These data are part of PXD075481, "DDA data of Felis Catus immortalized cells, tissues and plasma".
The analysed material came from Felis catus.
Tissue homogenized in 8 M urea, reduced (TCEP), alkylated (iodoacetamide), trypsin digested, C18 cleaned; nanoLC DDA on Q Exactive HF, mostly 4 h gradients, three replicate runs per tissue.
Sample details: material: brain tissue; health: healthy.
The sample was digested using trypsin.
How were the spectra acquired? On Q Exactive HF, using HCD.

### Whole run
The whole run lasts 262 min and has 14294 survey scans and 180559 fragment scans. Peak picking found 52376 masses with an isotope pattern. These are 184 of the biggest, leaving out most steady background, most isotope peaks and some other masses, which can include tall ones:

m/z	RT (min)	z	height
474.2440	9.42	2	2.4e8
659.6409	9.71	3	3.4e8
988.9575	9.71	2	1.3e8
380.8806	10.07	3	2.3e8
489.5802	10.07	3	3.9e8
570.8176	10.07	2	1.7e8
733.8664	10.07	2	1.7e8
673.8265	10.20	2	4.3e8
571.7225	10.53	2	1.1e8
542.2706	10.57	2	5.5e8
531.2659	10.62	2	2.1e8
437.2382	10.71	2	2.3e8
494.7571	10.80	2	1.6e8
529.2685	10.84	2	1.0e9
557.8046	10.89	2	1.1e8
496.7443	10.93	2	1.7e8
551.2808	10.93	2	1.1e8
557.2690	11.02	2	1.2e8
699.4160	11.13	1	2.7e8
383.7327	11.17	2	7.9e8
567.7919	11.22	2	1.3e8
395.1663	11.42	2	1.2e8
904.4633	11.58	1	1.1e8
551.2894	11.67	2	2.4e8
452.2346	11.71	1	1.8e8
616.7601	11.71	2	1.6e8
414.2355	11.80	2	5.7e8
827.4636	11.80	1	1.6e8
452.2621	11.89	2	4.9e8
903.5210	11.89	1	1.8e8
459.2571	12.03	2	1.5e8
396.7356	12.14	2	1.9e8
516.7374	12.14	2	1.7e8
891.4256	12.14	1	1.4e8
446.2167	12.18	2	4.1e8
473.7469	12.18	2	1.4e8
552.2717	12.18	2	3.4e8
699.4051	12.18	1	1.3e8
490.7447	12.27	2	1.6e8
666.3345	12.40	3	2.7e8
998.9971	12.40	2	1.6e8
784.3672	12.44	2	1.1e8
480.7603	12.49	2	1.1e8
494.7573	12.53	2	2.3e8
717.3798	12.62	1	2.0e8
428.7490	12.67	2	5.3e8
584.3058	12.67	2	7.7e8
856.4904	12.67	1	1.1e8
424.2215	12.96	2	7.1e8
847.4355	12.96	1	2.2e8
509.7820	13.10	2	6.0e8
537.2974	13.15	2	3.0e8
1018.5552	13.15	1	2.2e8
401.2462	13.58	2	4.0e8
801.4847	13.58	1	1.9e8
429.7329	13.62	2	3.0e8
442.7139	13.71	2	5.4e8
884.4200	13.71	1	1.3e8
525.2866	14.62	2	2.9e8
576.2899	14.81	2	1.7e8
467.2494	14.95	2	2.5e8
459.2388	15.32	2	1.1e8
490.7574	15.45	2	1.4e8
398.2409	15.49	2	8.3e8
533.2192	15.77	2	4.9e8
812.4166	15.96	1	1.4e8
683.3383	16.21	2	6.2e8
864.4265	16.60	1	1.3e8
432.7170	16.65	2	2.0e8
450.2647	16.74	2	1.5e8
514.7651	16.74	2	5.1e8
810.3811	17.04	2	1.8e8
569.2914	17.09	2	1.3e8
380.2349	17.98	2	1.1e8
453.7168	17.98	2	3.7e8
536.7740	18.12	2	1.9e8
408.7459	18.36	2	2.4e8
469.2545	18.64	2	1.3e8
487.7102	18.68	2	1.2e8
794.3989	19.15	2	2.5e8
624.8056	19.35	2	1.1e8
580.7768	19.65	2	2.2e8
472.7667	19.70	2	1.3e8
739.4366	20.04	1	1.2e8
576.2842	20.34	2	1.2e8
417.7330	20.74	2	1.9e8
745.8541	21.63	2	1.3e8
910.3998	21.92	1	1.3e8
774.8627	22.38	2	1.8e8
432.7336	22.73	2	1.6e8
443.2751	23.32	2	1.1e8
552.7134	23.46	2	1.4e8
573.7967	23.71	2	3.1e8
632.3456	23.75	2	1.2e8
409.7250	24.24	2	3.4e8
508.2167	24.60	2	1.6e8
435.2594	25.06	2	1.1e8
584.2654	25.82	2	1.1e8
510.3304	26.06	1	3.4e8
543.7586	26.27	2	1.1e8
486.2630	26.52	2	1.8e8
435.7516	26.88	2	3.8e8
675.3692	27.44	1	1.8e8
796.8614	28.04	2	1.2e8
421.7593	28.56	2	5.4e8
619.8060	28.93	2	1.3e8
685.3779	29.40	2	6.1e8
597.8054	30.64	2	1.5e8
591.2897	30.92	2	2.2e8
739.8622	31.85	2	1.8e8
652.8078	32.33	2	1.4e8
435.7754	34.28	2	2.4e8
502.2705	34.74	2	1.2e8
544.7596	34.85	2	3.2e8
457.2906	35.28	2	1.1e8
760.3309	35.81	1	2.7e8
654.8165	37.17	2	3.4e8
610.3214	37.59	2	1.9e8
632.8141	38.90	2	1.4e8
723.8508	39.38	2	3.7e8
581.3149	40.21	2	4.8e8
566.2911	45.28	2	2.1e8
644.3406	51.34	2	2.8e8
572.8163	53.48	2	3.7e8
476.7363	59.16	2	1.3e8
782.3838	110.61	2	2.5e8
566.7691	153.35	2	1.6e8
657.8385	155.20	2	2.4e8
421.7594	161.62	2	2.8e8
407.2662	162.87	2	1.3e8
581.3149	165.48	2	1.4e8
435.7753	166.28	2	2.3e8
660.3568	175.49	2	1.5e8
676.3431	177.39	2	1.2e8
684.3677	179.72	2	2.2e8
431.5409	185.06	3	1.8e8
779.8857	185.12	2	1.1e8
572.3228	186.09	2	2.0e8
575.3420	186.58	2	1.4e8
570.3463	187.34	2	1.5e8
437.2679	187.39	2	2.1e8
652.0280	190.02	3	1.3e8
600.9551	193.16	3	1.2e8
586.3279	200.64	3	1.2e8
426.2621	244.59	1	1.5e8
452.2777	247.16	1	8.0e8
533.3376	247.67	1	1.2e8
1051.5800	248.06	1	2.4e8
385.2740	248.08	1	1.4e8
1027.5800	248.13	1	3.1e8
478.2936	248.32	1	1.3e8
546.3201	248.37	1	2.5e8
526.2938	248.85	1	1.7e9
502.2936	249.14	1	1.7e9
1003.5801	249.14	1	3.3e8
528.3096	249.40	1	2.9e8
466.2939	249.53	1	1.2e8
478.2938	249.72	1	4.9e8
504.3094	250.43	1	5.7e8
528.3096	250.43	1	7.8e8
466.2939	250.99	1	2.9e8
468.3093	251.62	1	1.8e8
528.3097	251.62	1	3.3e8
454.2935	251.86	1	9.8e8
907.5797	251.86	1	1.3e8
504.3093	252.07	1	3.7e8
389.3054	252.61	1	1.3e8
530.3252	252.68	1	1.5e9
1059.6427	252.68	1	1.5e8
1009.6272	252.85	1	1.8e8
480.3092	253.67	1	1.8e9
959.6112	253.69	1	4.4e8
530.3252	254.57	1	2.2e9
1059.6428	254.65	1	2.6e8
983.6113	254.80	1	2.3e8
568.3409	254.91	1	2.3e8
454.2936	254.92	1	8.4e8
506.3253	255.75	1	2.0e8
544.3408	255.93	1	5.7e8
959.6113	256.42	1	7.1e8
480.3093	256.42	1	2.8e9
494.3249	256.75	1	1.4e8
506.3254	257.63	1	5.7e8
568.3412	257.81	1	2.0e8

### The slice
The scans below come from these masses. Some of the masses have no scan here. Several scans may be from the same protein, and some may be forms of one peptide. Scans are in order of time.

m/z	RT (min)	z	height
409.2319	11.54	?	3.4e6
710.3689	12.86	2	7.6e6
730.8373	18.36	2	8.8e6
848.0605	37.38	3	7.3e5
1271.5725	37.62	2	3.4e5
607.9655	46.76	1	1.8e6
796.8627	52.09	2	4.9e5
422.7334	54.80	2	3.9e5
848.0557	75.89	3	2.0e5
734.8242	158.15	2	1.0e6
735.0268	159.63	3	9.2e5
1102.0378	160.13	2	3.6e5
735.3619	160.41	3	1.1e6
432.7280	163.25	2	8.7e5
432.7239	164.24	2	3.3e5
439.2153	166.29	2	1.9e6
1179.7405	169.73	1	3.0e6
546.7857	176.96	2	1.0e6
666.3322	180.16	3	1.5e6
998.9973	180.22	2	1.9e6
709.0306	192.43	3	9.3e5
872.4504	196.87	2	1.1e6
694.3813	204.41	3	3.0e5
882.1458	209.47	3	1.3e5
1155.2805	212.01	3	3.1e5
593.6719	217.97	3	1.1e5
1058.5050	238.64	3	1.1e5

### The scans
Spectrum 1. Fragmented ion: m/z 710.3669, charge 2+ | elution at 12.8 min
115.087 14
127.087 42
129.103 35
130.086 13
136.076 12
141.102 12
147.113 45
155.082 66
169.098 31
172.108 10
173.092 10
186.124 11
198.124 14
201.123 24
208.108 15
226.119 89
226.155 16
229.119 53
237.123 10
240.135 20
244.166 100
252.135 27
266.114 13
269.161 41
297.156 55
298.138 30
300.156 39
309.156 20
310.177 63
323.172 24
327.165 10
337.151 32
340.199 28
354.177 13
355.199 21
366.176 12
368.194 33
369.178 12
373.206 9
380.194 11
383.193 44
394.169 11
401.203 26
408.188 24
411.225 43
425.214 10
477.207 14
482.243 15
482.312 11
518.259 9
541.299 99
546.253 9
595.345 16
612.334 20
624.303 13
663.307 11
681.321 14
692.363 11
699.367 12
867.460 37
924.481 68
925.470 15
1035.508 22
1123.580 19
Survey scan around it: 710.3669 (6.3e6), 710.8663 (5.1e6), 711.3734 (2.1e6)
Shortlist:
  GPAAAQGPASAPAEPK - almost certain
Fragment assignments: 127.087 (a_2) | 129.103 (y_1-H2O) | 130.086 (y_1-NH3) | 141.102 (internal-PA-CO) | 147.113 (y_1) | 155.082 (b_2) | 169.098 (internal-PA) | 198.124 (a_3) | 208.108 (b_3-H2O) | 226.119 (b_3) | 226.155 (y_2-H2O) | 240.135 (internal-PAA) | 244.166 (y_2) | 269.161 (a_4) | 297.156 (b_4) | 298.138 (internal-PAE) | 327.165 (internal-PASA) | 340.199 (a_5) | 354.177 (internal-AQGP) | 355.199 (y_3-H2O) | 368.194 (b_5) | 369.178 (internal-APAE) | 373.206 (y_3) | 518.259 (y_11-NH3(2+)) | 541.299 (y_5) | 612.334 (y_6) | 699.367 (y_7) | 867.460 (y_9) | 924.481 (y_10) | 1035.508 (y_11-NH3) | 1123.580 (y_12)

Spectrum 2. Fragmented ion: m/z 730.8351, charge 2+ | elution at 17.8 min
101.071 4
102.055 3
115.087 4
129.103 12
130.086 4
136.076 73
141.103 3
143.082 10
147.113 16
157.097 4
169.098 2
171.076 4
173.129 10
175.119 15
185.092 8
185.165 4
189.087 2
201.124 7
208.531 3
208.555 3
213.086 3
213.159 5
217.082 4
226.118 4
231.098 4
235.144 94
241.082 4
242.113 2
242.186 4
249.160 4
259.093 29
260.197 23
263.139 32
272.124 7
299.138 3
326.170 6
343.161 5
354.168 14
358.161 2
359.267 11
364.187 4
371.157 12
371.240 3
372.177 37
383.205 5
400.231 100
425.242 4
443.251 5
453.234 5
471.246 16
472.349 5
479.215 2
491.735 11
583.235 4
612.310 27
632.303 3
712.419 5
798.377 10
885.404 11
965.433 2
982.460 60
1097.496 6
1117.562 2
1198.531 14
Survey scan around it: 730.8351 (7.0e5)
Shortlist:
  YVTDPSGEPDPQR - almost certain
Fragment assignments: 101.071 (immonium Q) | 102.055 (immonium E) | 136.076 (immonium Y) | 157.097 (internal-PS-CO) | 173.129 (internal-VT-CO) | 175.119 (y_1) | 185.092 (internal-PS) | 189.087 (internal-TD-CO) | 201.124 (internal-VT) | 213.086 (internal-DP) | 217.082 (internal-TD) | 226.118 (internal-PQ) | 235.144 (a_2) | 242.113 (internal-PSG) | 263.139 (b_2) | 364.187 (b_3) | 371.157 (internal-PSGE) | 383.205 (y_3-NH3) | 400.231 (y_3) | 479.215 (b_4) | 491.735 (y_9(2+)) | 583.235 (internal-PSGEPD) | 612.310 (y_5) | 798.377 (y_7) | 885.404 (y_8) | 965.433 (y_9-NH3) | 982.460 (y_9) | 1097.496 (y_10) | 1198.531 (y_11)

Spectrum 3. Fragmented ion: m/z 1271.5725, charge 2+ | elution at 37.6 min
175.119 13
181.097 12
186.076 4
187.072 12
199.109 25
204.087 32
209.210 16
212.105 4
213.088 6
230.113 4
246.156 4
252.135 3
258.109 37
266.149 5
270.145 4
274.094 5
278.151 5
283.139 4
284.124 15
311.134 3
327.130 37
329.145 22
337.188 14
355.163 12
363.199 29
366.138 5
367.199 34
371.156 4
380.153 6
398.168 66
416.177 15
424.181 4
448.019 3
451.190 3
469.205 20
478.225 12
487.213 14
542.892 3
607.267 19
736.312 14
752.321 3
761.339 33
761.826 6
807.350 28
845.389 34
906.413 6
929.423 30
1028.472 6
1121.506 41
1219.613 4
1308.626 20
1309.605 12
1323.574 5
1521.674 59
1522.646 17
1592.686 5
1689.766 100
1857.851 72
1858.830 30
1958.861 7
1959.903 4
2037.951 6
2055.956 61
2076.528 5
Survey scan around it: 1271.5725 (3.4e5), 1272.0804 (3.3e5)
Shortlist:
  DAAASAPTPAPAPTSDSQVAEEDTSR - almost certain
Fragment assignments: 175.119 (y_1) | 181.097 (internal-PT-H2O) | 187.072 (b_2) | 199.109 (internal-PT) | 230.113 (a_3) | 252.135 (internal-APT-H2O) | 258.109 (b_3) | 266.149 (internal-PAP) | 270.145 (internal-APT) | 311.134 (b_4-H2O) | 329.145 (b_4) | 337.188 (internal-PAPA) | 363.199 (y_3) | 367.199 (internal-APTP) | 398.168 (b_5-H2O) | 416.177 (b_5) | 469.205 (b_6-H2O) | 478.225 (y_4) | 487.213 (b_6) | 607.267 (y_5) | 736.312 (y_6) | 752.321 (y_14-H2O(2+)) | 761.339 (y_14(2+)) | 807.350 (y_7) | 845.389 (y_16(2+)) | 906.413 (y_8) | 929.423 (y_18(2+)) | 1028.472 (y_20(2+)) | 1121.506 (y_10) | 1219.613 (b_14) | 1323.574 (y_12) | 1521.674 (y_14) | 1592.686 (y_15) | 1689.766 (y_16) | 1857.851 (y_18) | 1958.861 (y_19) | 2037.951 (y_20-H2O) | 2055.956 (y_20)

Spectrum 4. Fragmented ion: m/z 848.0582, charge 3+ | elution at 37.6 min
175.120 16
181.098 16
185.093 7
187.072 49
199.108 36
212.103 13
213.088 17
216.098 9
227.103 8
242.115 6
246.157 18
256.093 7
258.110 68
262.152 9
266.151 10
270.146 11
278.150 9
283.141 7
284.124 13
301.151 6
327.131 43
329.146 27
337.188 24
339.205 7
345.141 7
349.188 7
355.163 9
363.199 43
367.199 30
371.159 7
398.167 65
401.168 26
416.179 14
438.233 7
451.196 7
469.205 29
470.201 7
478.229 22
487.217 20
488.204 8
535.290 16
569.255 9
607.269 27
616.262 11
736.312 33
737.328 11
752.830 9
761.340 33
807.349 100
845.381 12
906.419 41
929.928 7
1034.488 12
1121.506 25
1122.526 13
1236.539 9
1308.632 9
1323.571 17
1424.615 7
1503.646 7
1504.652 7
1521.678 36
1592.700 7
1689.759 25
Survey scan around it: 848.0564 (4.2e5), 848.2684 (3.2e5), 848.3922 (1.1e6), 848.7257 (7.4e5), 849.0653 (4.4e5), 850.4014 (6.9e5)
Same neutral mass as scan 3, in a different charge state and at about the same time. Shared peaks include scan 3's y_8, y_10, y_12, y_14, y_14(2+), y_15, y_16 and y_16(2+).
Shortlist:
  DAAASAPTPAPAPTSDSQVAEEDTSR - almost certain
Fragment assignments: 175.120 (y_1) | 181.098 (internal-PT-H2O) | 187.072 (b_2) | 199.108 (internal-PT) | 216.098 (internal-SQ) | 258.110 (b_3) | 262.152 (y_2) | 266.151 (internal-PAP) | 270.146 (internal-APT) | 301.151 (a_4) | 329.146 (b_4) | 337.188 (internal-PAPA) | 363.199 (y_3) | 367.199 (internal-APTP) | 398.167 (b_5-H2O) | 401.168 (internal-PTSD) | 416.179 (b_5) | 469.205 (b_6-H2O) | 478.229 (y_4) | 487.217 (b_6) | 488.204 (internal-PTSDS) | 535.290 (internal-PTPAPA) | 569.255 (internal-PAPTSD) | 607.269 (y_5) | 616.262 (internal-PTSDSQ) | 736.312 (y_6) | 752.830 (y_14-NH3(2+)) | 761.340 (y_14(2+)) | 807.349 (y_7) | 845.381 (y_16(2+)) | 906.419 (y_8) | 1034.488 (y_9) | 1121.506 (y_10) | 1236.539 (y_11) | 1323.571 (y_12) | 1424.615 (y_13) | 1503.646 (y_14-H2O) | 1504.652 (y_14-NH3) | 1521.678 (y_14) | 1592.700 (y_15) | 1689.759 (y_16)

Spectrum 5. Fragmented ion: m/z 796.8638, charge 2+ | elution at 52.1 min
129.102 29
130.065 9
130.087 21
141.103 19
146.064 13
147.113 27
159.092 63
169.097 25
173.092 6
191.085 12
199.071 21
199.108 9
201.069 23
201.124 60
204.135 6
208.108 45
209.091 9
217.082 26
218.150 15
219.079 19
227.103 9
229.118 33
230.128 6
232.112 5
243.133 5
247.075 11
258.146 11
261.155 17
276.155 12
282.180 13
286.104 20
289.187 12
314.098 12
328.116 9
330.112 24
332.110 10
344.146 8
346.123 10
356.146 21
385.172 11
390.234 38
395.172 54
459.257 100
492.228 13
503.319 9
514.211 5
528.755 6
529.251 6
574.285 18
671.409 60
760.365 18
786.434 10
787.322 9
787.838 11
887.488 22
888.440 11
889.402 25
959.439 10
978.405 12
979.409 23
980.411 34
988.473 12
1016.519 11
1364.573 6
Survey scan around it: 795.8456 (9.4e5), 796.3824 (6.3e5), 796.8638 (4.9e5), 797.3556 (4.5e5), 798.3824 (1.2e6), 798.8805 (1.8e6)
Shortlist:
  VEDTC[Carbamidomethyl]VEWDPTGGK - highly likely
Fragment assignments: 129.102 (y_1-H2O) | 130.087 (y_1-NH3) | 147.113 (y_1) | 159.092 (immonium W) | 201.124 (a_2) | 204.135 (y_2) | 229.118 (b_2) | 261.155 (y_3) | 328.116 (internal-EDT-H2O) | 344.146 (b_3) | 346.123 (internal-EDT) | 459.257 (y_5) | 574.285 (y_6) | 760.365 (y_7) | 787.838 (prec-H2O(2+)) | 889.402 (y_8) | 988.473 (y_9) | 1364.573 (y_12)

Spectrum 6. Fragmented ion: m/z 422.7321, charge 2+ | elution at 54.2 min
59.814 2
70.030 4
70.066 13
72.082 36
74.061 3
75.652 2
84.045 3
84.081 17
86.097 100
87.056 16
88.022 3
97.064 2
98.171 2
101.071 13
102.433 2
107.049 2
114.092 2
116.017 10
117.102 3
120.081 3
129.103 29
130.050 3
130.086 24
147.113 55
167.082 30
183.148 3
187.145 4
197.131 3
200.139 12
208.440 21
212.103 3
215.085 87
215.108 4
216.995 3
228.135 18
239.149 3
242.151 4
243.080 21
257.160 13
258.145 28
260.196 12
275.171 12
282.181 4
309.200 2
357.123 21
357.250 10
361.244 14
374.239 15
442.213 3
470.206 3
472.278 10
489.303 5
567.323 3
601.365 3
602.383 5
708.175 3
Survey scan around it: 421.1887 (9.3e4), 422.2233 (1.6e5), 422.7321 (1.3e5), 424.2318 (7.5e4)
Shortlist:
  [Gln->pyro-Glu]-QMLQTLK - almost certain
Fragment assignments: 74.061 (immonium T) | 84.045 (a_1) | 84.081 (immonium K-NH3) | 86.097 (immonium L/I) | 101.071 (immonium Q) | 129.103 (y_1-H2O) | 130.086 (y_1-NH3) | 147.113 (y_1) | 215.085 (a_2) | 242.151 (internal-LQ) | 243.080 (b_2) | 260.196 (y_2) | 361.244 (y_3) | 472.278 (y_4-NH3) | 489.303 (y_4) | 602.383 (y_5)

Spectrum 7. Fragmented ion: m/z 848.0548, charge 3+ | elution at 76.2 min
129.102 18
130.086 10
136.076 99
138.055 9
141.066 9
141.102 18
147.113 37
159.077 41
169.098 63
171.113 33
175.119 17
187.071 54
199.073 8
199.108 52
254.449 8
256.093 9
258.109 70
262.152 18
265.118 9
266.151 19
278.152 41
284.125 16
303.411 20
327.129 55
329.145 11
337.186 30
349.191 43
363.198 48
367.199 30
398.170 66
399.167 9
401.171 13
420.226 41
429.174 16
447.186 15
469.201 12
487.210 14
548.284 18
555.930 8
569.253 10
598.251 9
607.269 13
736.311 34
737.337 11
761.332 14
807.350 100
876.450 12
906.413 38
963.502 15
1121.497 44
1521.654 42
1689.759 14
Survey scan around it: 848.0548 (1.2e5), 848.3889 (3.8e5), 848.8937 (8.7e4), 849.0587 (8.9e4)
Same precursor as scan 4, but 39 min later. The peaks in common include scan 4's y_5, y_6, y_7, y_8, y_10, y_14, y_14(2+) and y_16.
Shortlist:
  DAAASAPTPAPAPTSDSQVAEEDTSR - almost certain
Fragment assignments: 141.102 (internal-AP-CO) | 159.077 (a_2) | 169.098 (internal-AP) | 171.113 (internal-VA) | 175.119 (y_1) | 187.071 (b_2) | 199.108 (internal-PT) | 258.109 (b_3) | 262.152 (y_2) | 266.151 (internal-PAP) | 329.145 (b_4) | 337.186 (internal-PAPA) | 363.198 (y_3) | 367.199 (internal-APTP) | 398.170 (b_5-H2O) | 469.201 (b_6-H2O) | 487.210 (b_6) | 569.253 (internal-PAPTSD) | 607.269 (y_5) | 736.311 (y_6) | 761.332 (y_14(2+)) | 807.350 (y_7) | 906.413 (y_8) | 1121.497 (y_10) | 1521.654 (y_14) | 1689.759 (y_16)

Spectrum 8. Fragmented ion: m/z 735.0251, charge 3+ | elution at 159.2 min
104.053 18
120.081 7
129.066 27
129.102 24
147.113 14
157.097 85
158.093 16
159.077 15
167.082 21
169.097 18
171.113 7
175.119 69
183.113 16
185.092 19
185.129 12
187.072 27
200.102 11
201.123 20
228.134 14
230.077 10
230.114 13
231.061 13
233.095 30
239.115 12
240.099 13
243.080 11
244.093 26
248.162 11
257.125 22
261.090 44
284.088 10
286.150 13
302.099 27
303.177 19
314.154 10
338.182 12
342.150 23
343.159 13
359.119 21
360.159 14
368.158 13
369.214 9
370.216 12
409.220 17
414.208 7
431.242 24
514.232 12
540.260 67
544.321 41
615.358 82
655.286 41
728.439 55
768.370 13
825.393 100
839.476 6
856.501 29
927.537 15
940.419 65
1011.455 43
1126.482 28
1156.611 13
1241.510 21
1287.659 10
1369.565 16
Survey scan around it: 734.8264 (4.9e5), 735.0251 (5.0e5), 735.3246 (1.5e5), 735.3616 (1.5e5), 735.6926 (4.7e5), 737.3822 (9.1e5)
Shortlist:
  EMVATQQQMNDAQLALQQR - almost certain
Fragment assignments: 104.053 (immonium M) | 158.093 (y_1-NH3) | 175.119 (y_1) | 233.095 (a_2) | 243.080 (b_2-H2O) | 261.090 (b_2) | 286.150 (y_2-NH3) | 303.177 (y_2) | 342.150 (b_3-H2O) | 360.159 (b_3) | 414.208 (y_3-NH3) | 514.232 (b_5-H2O) | 544.321 (y_4) | 615.358 (y_5) | 728.439 (y_6) | 839.476 (y_7-NH3) | 856.501 (y_7) | 927.537 (y_8) | 1156.611 (y_10) | 1287.659 (y_11)
Probably co-isolated: VGADDADGIDMAYR (2+, m/z 734.82): 157.097 (b_2) | 228.134 (b_3) | 338.182 (y_2) | 343.159 (b_4) | 409.220 (y_3) | 540.260 (y_4) | 655.286 (y_5) | 768.370 (y_6) | 825.393 (y_7) | 940.419 (y_8) | 1011.455 (y_9) | 1126.482 (y_10) | 1241.510 (y_11) | 1369.565 (y_13)

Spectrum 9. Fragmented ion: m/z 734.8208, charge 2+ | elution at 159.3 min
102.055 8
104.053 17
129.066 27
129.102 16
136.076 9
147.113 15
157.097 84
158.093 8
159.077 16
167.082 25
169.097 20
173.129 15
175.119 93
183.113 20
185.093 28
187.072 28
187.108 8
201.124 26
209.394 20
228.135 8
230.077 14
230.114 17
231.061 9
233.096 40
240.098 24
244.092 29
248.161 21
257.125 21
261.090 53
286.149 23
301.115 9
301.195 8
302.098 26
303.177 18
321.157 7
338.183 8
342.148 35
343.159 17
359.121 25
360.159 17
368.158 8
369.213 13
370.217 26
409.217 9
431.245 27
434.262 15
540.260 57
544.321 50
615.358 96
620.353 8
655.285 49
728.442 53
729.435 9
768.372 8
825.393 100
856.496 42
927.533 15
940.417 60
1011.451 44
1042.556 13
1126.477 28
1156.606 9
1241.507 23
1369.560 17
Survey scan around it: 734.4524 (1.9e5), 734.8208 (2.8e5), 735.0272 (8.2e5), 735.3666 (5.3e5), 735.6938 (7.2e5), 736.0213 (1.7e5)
Shortlist:
  VGADDADGIDMAYR - almost certain
Fragment assignments: 104.053 (immonium M) | 129.102 (a_2) | 136.076 (immonium Y) | 157.097 (b_2) | 158.093 (y_1-NH3) | 175.119 (y_1) | 228.135 (b_3) | 244.092 (internal-GAD) | 302.098 (internal-ADD) | 321.157 (y_2-NH3) | 338.183 (y_2) | 343.159 (b_4) | 359.121 (internal-GADD) | 360.159 (internal-IDM) | 409.217 (y_3) | 540.260 (y_4) | 655.285 (y_5) | 768.372 (y_6) | 825.393 (y_7) | 940.417 (y_8) | 1011.451 (y_9) | 1126.477 (y_10) | 1241.507 (y_11) | 1369.560 (y_13)

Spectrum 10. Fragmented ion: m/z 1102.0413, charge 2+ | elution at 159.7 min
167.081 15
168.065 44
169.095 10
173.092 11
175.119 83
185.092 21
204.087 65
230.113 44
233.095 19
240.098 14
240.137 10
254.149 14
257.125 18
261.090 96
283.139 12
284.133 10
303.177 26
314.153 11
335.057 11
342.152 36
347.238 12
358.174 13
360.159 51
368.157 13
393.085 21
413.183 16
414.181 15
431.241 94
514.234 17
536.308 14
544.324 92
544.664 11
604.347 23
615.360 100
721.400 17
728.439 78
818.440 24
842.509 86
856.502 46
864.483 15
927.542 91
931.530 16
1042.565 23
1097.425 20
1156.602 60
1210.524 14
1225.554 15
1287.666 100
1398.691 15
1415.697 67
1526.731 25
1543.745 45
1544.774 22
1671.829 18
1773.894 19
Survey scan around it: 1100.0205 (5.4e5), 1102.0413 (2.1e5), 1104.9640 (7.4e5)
Same neutral mass as scan 8, in a different charge state. The peaks in common include that scan's y_2, y_4, y_5, y_6, y_7, y_8, y_10 and y_11.
Shortlist:
  EMVATQQQMNDAQLALQQR - almost certain
Fragment assignments: 173.092 (internal-AT) | 175.119 (y_1) | 230.113 (internal-TQ) | 233.095 (a_2) | 257.125 (internal-QQ) | 261.090 (b_2) | 303.177 (y_2) | 342.152 (b_3-H2O) | 358.174 (internal-TQQ) | 360.159 (b_3) | 413.183 (b_4-H2O) | 431.241 (y_3) | 514.234 (b_5-H2O) | 544.324 (y_4) | 615.360 (y_5) | 728.439 (y_6) | 856.502 (y_7) | 927.542 (y_8) | 1042.565 (y_9) | 1156.602 (y_10) | 1287.666 (y_11) | 1398.691 (y_12-NH3) | 1415.697 (y_12) | 1526.731 (y_13-NH3) | 1543.745 (y_13) | 1671.829 (y_14)

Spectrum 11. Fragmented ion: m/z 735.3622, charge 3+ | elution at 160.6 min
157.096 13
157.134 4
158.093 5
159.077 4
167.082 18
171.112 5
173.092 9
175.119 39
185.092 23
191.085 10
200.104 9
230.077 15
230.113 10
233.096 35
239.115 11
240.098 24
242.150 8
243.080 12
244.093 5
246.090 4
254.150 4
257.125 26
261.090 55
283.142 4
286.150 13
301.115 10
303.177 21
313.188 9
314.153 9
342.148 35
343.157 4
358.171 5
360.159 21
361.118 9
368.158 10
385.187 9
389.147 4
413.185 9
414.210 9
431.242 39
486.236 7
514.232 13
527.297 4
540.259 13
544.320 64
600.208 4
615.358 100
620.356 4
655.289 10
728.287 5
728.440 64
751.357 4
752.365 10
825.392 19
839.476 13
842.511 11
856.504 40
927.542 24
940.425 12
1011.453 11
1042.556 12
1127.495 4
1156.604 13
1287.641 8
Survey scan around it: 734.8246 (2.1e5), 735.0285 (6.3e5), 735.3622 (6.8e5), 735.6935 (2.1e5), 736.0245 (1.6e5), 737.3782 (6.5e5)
Shortlist:
  EMVATQQQMNDAQLALQQR via the M+1 peak - highly likely
Fragment assignments: 158.093 (y_1-NH3) | 171.112 (internal-VA) | 173.092 (internal-AT) | 175.119 (y_1) | 200.104 (internal-AQ) | 230.077 (internal-ND) | 230.113 (internal-TQ) | 233.096 (a_2) | 242.150 (internal-QL) | 243.080 (b_2-H2O) | 246.090 (internal-MN) | 257.125 (internal-QQ) | 261.090 (b_2) | 286.150 (y_2-NH3) | 301.115 (internal-NDA) | 303.177 (y_2) | 313.188 (internal-AQL) | 342.148 (b_3-H2O) | 358.171 (internal-TQQ) | 360.159 (b_3) | 361.118 (internal-MND) | 413.185 (b_4-H2O) | 414.210 (y_3-NH3) | 431.242 (y_3) | 514.232 (b_5-H2O) | 527.297 (y_4-NH3) | 544.320 (y_4) | 615.358 (y_5) | 728.440 (y_6) | 839.476 (y_7-NH3) | 856.504 (y_7) | 927.542 (y_8) | 1042.556 (y_9) | 1156.604 (y_10) | 1287.641 (y_11)

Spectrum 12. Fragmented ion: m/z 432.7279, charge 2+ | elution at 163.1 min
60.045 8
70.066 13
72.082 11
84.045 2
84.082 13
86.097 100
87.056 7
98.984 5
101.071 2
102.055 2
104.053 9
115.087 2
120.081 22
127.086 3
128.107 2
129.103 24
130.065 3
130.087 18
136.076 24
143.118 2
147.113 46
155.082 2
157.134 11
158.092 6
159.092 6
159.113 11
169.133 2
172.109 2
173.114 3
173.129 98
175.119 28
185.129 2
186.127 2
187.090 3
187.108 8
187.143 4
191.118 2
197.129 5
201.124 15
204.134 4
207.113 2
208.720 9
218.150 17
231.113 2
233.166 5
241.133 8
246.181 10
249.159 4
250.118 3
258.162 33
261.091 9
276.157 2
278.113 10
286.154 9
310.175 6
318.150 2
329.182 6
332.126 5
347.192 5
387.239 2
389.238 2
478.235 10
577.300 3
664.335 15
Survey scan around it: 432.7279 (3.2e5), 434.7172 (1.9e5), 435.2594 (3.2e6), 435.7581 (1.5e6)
Shortlist:
  SLSVMEAK - almost certain
Fragment assignments: 60.045 (a_1) | 72.082 (immonium V) | 84.045 (immonium E-H2O) | 84.082 (immonium K-NH3) | 86.097 (immonium L/I) | 102.055 (immonium E) | 104.053 (immonium M) | 129.103 (y_1-H2O) | 130.087 (y_1-NH3) | 147.113 (y_1) | 159.113 (internal-SV-CO) | 173.129 (a_2) | 187.108 (internal-SV) | 201.124 (b_2) | 218.150 (y_2) | 261.091 (internal-ME) | 318.150 (internal-SVM) | 329.182 (y_3-H2O) | 332.126 (internal-MEA) | 347.192 (y_3) | 478.235 (y_4) | 577.300 (y_5) | 664.335 (y_6)

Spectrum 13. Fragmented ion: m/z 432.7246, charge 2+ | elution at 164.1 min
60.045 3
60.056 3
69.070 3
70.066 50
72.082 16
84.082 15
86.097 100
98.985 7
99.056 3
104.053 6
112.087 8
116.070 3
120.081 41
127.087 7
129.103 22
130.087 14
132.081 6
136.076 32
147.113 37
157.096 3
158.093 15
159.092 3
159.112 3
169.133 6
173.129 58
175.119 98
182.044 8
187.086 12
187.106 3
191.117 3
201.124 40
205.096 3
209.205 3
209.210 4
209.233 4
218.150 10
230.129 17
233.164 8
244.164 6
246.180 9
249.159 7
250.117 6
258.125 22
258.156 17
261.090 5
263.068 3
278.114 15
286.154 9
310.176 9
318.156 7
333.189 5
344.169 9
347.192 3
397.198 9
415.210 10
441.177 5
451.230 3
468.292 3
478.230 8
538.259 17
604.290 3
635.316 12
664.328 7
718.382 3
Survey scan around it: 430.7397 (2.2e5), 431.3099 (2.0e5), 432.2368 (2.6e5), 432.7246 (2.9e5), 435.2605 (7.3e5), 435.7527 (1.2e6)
The same precursor as scan 12. Shared peaks include that scan's b_2, y_1, y_2, y_3, y_4 and y_6.
Shortlist:
  SLSVMEAK - highly likely
Fragment assignments: 60.045 (a_1) | 72.082 (immonium V) | 84.082 (immonium K-NH3) | 86.097 (immonium L/I) | 104.053 (immonium M) | 129.103 (y_1-H2O) | 130.087 (y_1-NH3) | 147.113 (y_1) | 173.129 (a_2) | 201.124 (b_2) | 218.150 (y_2) | 347.192 (y_3) | 478.230 (y_4) | 664.328 (y_6)

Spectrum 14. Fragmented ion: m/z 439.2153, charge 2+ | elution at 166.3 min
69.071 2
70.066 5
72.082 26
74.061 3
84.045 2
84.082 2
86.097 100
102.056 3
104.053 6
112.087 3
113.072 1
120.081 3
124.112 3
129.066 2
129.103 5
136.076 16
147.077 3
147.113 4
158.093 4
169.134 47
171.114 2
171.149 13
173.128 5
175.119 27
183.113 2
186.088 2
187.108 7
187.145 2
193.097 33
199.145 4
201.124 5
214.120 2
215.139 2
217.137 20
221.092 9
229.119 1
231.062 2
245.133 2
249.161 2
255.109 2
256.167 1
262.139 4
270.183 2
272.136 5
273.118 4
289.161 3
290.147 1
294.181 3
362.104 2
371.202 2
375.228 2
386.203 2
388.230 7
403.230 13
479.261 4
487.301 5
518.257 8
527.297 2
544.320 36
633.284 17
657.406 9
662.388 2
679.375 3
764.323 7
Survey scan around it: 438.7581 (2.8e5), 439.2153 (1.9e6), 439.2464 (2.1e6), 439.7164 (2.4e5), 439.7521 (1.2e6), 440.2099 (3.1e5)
Shortlist:
  IMDDLDR - more likely than not
  LMDDLDR - less likely
Leucine and isoleucine cannot be told apart here.
Fragment assignments (best match): 86.097 (immonium L/I) | 104.053 (immonium M) | 112.087 (immonium R-NH3) | 158.093 (y_1-NH3) | 175.119 (y_1) | 201.124 (internal-DL-CO) | 217.137 (a_2) | 229.119 (internal-DL) | 231.062 (internal-DD) | 245.133 (b_2) | 272.136 (y_2-H2O) | 273.118 (y_2-NH3) | 290.147 (y_2) | 362.104 (internal-MDD) | 386.203 (y_3-NH3) | 403.230 (y_3) | 518.257 (y_4) | 633.284 (y_5) | 764.323 (y_6)
Probably co-isolated: GYIGVVNR (2+, m/z 439.25): 221.092 (b_2) | 289.161 (y_2) | 388.230 (y_3) | 487.301 (y_4) | 544.320 (y_5) | 657.406 (y_6)

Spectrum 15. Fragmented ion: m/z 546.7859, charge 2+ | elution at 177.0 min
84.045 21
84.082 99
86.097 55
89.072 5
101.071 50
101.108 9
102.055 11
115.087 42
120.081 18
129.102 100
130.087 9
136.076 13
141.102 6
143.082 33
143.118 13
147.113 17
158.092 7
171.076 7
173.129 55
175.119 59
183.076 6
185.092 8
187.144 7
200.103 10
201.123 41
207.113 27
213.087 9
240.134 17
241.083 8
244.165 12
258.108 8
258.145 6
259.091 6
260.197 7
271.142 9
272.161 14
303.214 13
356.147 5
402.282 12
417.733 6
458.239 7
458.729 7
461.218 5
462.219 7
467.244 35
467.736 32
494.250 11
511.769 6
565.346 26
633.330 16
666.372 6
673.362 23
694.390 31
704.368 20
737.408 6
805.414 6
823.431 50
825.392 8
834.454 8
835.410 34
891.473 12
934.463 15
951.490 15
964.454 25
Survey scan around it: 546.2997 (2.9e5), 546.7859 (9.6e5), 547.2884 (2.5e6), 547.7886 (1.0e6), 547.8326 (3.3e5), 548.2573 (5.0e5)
Shortlist:
  KEMASGVNTR - highly likely
Fragment assignments: 84.045 (immonium E-H2O) | 84.082 (immonium K-NH3) | 101.108 (a_1) | 102.055 (immonium E) | 158.092 (y_1-NH3) | 175.119 (y_1) | 240.134 (b_2-H2O) | 258.145 (b_2) | 633.330 (y_6) | 704.368 (y_7) | 835.410 (y_8) | 964.454 (y_9)
Probably co-isolated: AAQEEYVKR (2+, m/z 547.28): 143.082 (b_2) | 271.142 (b_3) | 303.214 (y_2) | 402.282 (y_3) | 565.346 (y_4) | 694.390 (y_5) | 823.431 (y_6) | 951.490 (y_7)

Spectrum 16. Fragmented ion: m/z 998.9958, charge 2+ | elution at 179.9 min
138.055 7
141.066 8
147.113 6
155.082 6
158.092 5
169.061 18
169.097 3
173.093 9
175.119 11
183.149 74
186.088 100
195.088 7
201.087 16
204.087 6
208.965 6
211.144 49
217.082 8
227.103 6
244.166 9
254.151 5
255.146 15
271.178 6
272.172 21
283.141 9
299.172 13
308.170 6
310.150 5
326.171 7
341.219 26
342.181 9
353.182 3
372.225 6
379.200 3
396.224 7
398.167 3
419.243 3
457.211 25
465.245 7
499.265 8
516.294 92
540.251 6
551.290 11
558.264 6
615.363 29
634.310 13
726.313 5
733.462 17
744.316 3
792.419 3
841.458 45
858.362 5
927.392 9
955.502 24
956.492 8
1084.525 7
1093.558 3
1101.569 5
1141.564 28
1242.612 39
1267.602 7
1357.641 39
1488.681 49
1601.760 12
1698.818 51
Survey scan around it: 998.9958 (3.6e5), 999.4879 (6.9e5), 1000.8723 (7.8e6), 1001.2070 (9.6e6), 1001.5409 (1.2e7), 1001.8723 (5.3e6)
Shortlist:
  ANIPIMDTGENPEVPFPR - almost certain
Fragment assignments: 158.092 (a_2) | 169.061 (b_2-NH3) | 175.119 (y_1) | 183.149 (internal-IP-CO) | 186.088 (b_2) | 211.144 (internal-IP) | 217.082 (internal-DT) | 227.103 (internal-PE) | 255.146 (y_2-NH3) | 271.178 (a_3) | 272.172 (y_2) | 299.172 (b_3) | 326.171 (internal-PEV) | 342.181 (internal-PFP) | 379.200 (b_4-NH3) | 396.224 (b_4) | 398.167 (internal-GENP) | 419.243 (y_3) | 457.211 (internal-PIMD) | 499.265 (y_4-NH3) | 516.294 (y_4) | 558.264 (internal-PIMDT) | 615.363 (y_5) | 841.458 (y_7) | 955.502 (y_8) | 1141.564 (y_10) | 1242.612 (y_11) | 1357.641 (y_12) | 1488.681 (y_13) | 1601.760 (y_14) | 1698.818 (y_15)

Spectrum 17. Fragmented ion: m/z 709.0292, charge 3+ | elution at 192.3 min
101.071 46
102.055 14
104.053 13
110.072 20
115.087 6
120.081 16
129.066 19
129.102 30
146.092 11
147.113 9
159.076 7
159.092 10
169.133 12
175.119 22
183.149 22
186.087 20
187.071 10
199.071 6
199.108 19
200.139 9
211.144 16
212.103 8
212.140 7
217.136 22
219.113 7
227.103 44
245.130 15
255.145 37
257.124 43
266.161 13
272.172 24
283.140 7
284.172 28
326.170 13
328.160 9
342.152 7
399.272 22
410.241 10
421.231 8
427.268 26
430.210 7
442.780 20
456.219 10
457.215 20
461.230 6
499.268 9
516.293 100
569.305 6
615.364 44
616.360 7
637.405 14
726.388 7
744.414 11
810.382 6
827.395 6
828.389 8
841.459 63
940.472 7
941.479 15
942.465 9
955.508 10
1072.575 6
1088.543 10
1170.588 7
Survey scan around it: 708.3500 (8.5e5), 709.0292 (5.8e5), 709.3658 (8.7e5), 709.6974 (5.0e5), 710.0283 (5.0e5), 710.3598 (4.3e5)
Compared with scan 16, this peptide measures about 128.09 Da heavier. The peaks in common include that scan's y_1, y_2, y_4, y_5, y_7 and y_8. Moved by the same mass: that scan's b_3 to 427.268 (b_4 here).
Shortlist:
  KANIPIMDTGENPEVPFPR - almost certain
Fragment assignments: 102.055 (immonium E) | 104.053 (immonium M) | 120.081 (immonium F) | 175.119 (y_1) | 200.139 (b_2) | 255.145 (y_2-NH3) | 272.172 (y_2) | 326.170 (internal-PEV) | 399.272 (a_4) | 410.241 (b_4-NH3) | 421.231 (y_7(2+)) | 427.268 (b_4) | 457.215 (internal-PIMD) | 499.268 (y_4-NH3) | 516.293 (y_4) | 615.364 (y_5) | 637.405 (b_6) | 726.388 (y_6-H2O) | 744.414 (y_6) | 841.459 (y_7) | 955.508 (y_8) | 1170.588 (b_11)

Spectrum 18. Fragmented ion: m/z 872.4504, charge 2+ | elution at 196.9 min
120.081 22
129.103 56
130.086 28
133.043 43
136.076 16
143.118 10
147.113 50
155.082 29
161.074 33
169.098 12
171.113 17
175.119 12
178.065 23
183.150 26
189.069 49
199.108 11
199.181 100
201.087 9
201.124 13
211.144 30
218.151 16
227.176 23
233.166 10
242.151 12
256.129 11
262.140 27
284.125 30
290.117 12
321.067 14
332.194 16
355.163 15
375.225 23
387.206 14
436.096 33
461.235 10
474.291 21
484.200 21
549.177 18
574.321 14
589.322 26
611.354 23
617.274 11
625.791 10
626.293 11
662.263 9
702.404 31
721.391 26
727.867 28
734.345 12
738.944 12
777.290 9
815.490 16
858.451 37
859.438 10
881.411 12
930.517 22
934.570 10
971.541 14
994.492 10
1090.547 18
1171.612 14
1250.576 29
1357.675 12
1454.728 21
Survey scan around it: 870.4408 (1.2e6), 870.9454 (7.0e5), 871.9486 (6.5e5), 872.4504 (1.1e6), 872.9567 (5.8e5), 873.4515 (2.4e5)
Shortlist: not identified

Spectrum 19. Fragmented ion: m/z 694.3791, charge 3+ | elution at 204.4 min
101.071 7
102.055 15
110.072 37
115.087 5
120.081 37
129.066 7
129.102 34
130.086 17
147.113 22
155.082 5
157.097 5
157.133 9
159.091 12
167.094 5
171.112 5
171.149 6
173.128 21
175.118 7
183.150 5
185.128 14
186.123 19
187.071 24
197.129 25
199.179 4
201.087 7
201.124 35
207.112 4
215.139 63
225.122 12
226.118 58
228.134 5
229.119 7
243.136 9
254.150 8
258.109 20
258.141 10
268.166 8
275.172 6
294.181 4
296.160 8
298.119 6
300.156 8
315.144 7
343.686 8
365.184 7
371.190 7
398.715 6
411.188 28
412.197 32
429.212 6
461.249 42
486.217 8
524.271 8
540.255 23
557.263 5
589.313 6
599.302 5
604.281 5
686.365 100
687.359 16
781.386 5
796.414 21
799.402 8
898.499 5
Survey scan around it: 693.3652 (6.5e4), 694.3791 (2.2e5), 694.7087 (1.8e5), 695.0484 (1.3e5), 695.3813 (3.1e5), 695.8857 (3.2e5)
Shortlist:
  EIADLGEALATVVIPQWQK - highly likely
Fragment assignments: 101.071 (immonium Q) | 102.055 (a_1) | 129.102 (y_1-H2O) | 130.086 (y_1-NH3) | 147.113 (y_1) | 159.091 (immonium W) | 215.139 (a_2) | 225.122 (b_2-H2O) | 243.136 (b_2) | 258.109 (internal-GEA) | 258.141 (y_2-NH3) | 275.172 (y_2) | 296.160 (b_3-H2O) | 300.156 (internal-IAD) | 343.686 (y_5(2+)) | 411.188 (b_4-H2O) | 412.197 (internal-PQW) | 461.249 (y_3) | 524.271 (b_5-H2O) | 540.255 (internal-PQWQ) | 589.313 (y_4) | 599.302 (b_6) | 686.365 (y_5) | 781.386 (b_8-H2O) | 898.499 (y_7)

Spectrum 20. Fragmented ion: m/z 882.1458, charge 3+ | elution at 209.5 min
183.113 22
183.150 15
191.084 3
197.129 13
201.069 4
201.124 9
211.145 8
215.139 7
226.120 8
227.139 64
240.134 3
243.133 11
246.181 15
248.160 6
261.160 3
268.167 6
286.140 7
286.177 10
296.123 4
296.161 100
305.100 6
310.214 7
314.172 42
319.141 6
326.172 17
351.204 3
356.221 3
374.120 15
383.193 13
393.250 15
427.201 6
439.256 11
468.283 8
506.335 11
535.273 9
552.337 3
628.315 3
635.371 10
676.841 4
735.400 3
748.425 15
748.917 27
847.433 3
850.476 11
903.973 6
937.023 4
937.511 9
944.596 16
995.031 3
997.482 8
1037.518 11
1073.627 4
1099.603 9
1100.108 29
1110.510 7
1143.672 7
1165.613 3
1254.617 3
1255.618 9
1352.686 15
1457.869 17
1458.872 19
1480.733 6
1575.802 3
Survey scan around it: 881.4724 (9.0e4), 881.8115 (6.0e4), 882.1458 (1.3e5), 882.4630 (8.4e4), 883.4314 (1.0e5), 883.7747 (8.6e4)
Shortlist: no reliable match

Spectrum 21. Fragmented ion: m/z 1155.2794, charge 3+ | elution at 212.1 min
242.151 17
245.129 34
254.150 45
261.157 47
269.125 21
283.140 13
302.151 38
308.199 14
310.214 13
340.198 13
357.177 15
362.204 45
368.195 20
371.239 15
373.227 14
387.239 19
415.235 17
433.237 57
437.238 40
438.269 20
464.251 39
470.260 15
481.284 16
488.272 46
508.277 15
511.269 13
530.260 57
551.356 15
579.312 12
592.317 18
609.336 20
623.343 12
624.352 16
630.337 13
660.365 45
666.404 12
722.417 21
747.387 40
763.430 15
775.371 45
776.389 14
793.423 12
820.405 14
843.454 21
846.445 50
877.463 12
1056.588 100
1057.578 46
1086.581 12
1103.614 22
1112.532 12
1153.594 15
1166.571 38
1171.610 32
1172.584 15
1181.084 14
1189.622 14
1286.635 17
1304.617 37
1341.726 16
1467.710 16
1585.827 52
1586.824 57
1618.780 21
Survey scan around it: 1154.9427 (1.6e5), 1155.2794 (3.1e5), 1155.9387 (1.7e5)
Shortlist:
  GNPVLQLNPAVPGVFGGPYPFGIDPIWNIATNK via the M+1 peak - highly likely
Fragment assignments: 242.151 (internal-LQ) | 245.129 (internal-PF) | 254.150 (internal-VPG) | 261.157 (y_2) | 269.125 (b_3) | 283.140 (internal-NPA) | 302.151 (internal-PFG) | 310.214 (internal-PVL) | 340.198 (a_4) | 362.204 (y_3) | 368.195 (b_4) | 415.235 (y_4-H2O) | 433.237 (y_4) | 438.269 (internal-PVLQ) | 464.251 (b_5-NH3) | 481.284 (b_5) | 511.269 (internal-PIWN) | 530.260 (internal-PFGID) | 551.356 (internal-PVLQL) | 592.317 (b_6-NH3) | 609.336 (b_6) | 624.352 (internal-PIWNI) | 660.365 (y_6) | 722.417 (b_7) | 793.423 (y_14(2+)) | 846.445 (y_7) | 1056.588 (y_9) | 1086.581 (b_11-NH3) | 1103.614 (b_11) | 1153.594 (y_10-H2O) | 1171.610 (y_10) | 1341.726 (y_12) | 1585.827 (y_14) | 1586.824 (y_14+i)

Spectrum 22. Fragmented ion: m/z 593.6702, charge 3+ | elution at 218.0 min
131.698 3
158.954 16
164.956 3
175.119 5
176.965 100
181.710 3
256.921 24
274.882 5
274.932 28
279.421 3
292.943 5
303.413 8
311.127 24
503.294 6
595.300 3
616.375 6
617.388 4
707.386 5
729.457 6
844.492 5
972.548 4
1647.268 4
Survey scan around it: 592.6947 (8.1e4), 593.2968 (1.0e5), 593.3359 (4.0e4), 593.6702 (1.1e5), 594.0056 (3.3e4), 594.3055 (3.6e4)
Shortlist:
  HTAVGQLVQDLLTQVR via the M+1 peak - highly likely
Fragment assignments: 175.119 (y_1) | 503.294 (y_4) | 616.375 (y_5) | 707.386 (b_7) | 729.457 (y_6) | 844.492 (y_7) | 972.548 (y_8)

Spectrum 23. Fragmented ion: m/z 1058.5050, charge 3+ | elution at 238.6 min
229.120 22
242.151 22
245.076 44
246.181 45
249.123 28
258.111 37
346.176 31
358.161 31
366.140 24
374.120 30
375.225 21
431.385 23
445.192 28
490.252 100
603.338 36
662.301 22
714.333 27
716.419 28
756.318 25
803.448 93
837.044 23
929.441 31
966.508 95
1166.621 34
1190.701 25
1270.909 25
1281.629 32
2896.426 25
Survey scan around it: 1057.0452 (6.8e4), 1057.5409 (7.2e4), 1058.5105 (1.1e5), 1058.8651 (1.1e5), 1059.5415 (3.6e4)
Shortlist:
  GVQENSSNILSELDEEFDSLYSILDEVK via the M+1 peak - more likely than not
Fragment assignments: 229.120 (internal-LD) | 245.076 (internal-DE) | 246.181 (y_2) | 258.111 (internal-QE) | 358.161 (internal-ELD) | 374.120 (internal-DEE) | 375.225 (y_3) | 445.192 (internal-SELD) | 490.252 (y_4) | 603.338 (y_5) | 716.419 (y_6) | 803.448 (y_7) | 929.441 (b_9) | 966.508 (y_8) | 1166.621 (y_10)

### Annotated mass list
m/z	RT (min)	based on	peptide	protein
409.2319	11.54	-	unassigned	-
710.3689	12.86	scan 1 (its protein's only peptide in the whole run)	GPAAAQGPASAPAEPK	UBQLN2 (rests on one peptide)
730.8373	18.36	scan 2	YVTDPSGEPDPQR	NDUFB7
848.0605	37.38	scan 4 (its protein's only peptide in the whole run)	DAAASAPTPAPAPTSDSQVAEEDTSR	GFER (rests on one peptide)
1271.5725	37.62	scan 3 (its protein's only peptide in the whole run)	DAAASAPTPAPAPTSDSQVAEEDTSR	GFER (rests on one peptide)
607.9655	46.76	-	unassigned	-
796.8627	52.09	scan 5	VEDTC[Carbamidomethyl]VEWDPTGGK	FSD1L
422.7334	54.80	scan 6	[Gln->pyro-Glu]-QMLQTLK	FSD1L
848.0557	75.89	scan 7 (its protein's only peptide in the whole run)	DAAASAPTPAPAPTSDSQVAEEDTSR	GFER (rests on one peptide)
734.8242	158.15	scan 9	VGADDADGIDMAYR	AARS1
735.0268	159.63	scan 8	EMVATQQQMNDAQLALQQR	NDUFB7
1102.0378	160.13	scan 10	EMVATQQQMNDAQLALQQR	NDUFB7
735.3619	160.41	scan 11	EMVATQQQMNDAQLALQQR via the M+1 peak	NDUFB7
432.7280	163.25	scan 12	SLSVMEAK	AARS1
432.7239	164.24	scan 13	SLSVMEAK	AARS1
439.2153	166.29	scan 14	IMDDLDR (I or L uncertain)	AARS1
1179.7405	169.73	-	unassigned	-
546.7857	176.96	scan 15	KEMASGVNTR	ATP6V0A1
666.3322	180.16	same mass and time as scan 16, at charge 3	ANIPIMDTGENPEVPFPR	ATP6V0A1
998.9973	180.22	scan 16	ANIPIMDTGENPEVPFPR	ATP6V0A1
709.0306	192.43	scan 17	KANIPIMDTGENPEVPFPR	ATP6V0A1
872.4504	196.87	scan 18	unassigned	-
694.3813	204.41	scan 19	EIADLGEALATVVIPQWQK	AARS1
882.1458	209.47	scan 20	unassigned	-
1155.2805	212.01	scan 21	GNPVLQLNPAVPGVFGGPYPFGIDPIWNIATNK via the M+1 peak	ATP6V0A1
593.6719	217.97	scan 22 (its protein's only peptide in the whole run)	HTAVGQLVQDLLTQVR via the M+1 peak	RIN1 (rests on one peptide)
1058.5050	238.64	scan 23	GVQENSSNILSELDEEFDSLYSILDEVK via the M+1 peak (uncertain)	FSD1L, if the peptide is right

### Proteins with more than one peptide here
- Scans 2, 8, 10 and 11: 2 peptides of NADH dehydrogenase [ubiquinone] 1 beta subcomplex subunit 7 (NDUFB7, A0ABI8AS26). These scans cover residues 9-21 and 38-56 of its 128 residues.
- Scans 5 and 6: 2 peptides of Fibronectin type III and SPRY domain containing 1 like (FSD1L, A0ABI7WT30). These scans cover residues 167-173 and 296-309 of its 510 residues. Scan 23 may belong here too.
- Scans 9, 12, 13, 14 and 19: 4 peptides of Alanine--tRNA ligase (AARS1, A0ABI7WAV0). These scans cover residues 283-296, 782-789, 803-821 and 834-840 of its 977 residues.
- Scans 15, 16, 17 and 21: 4 peptides of V-type proton ATPase subunit a (ATP6V0A1, A0ABI7X4V1). These scans cover residues 74-92, 255-264 and 497-529 of its 907 residues.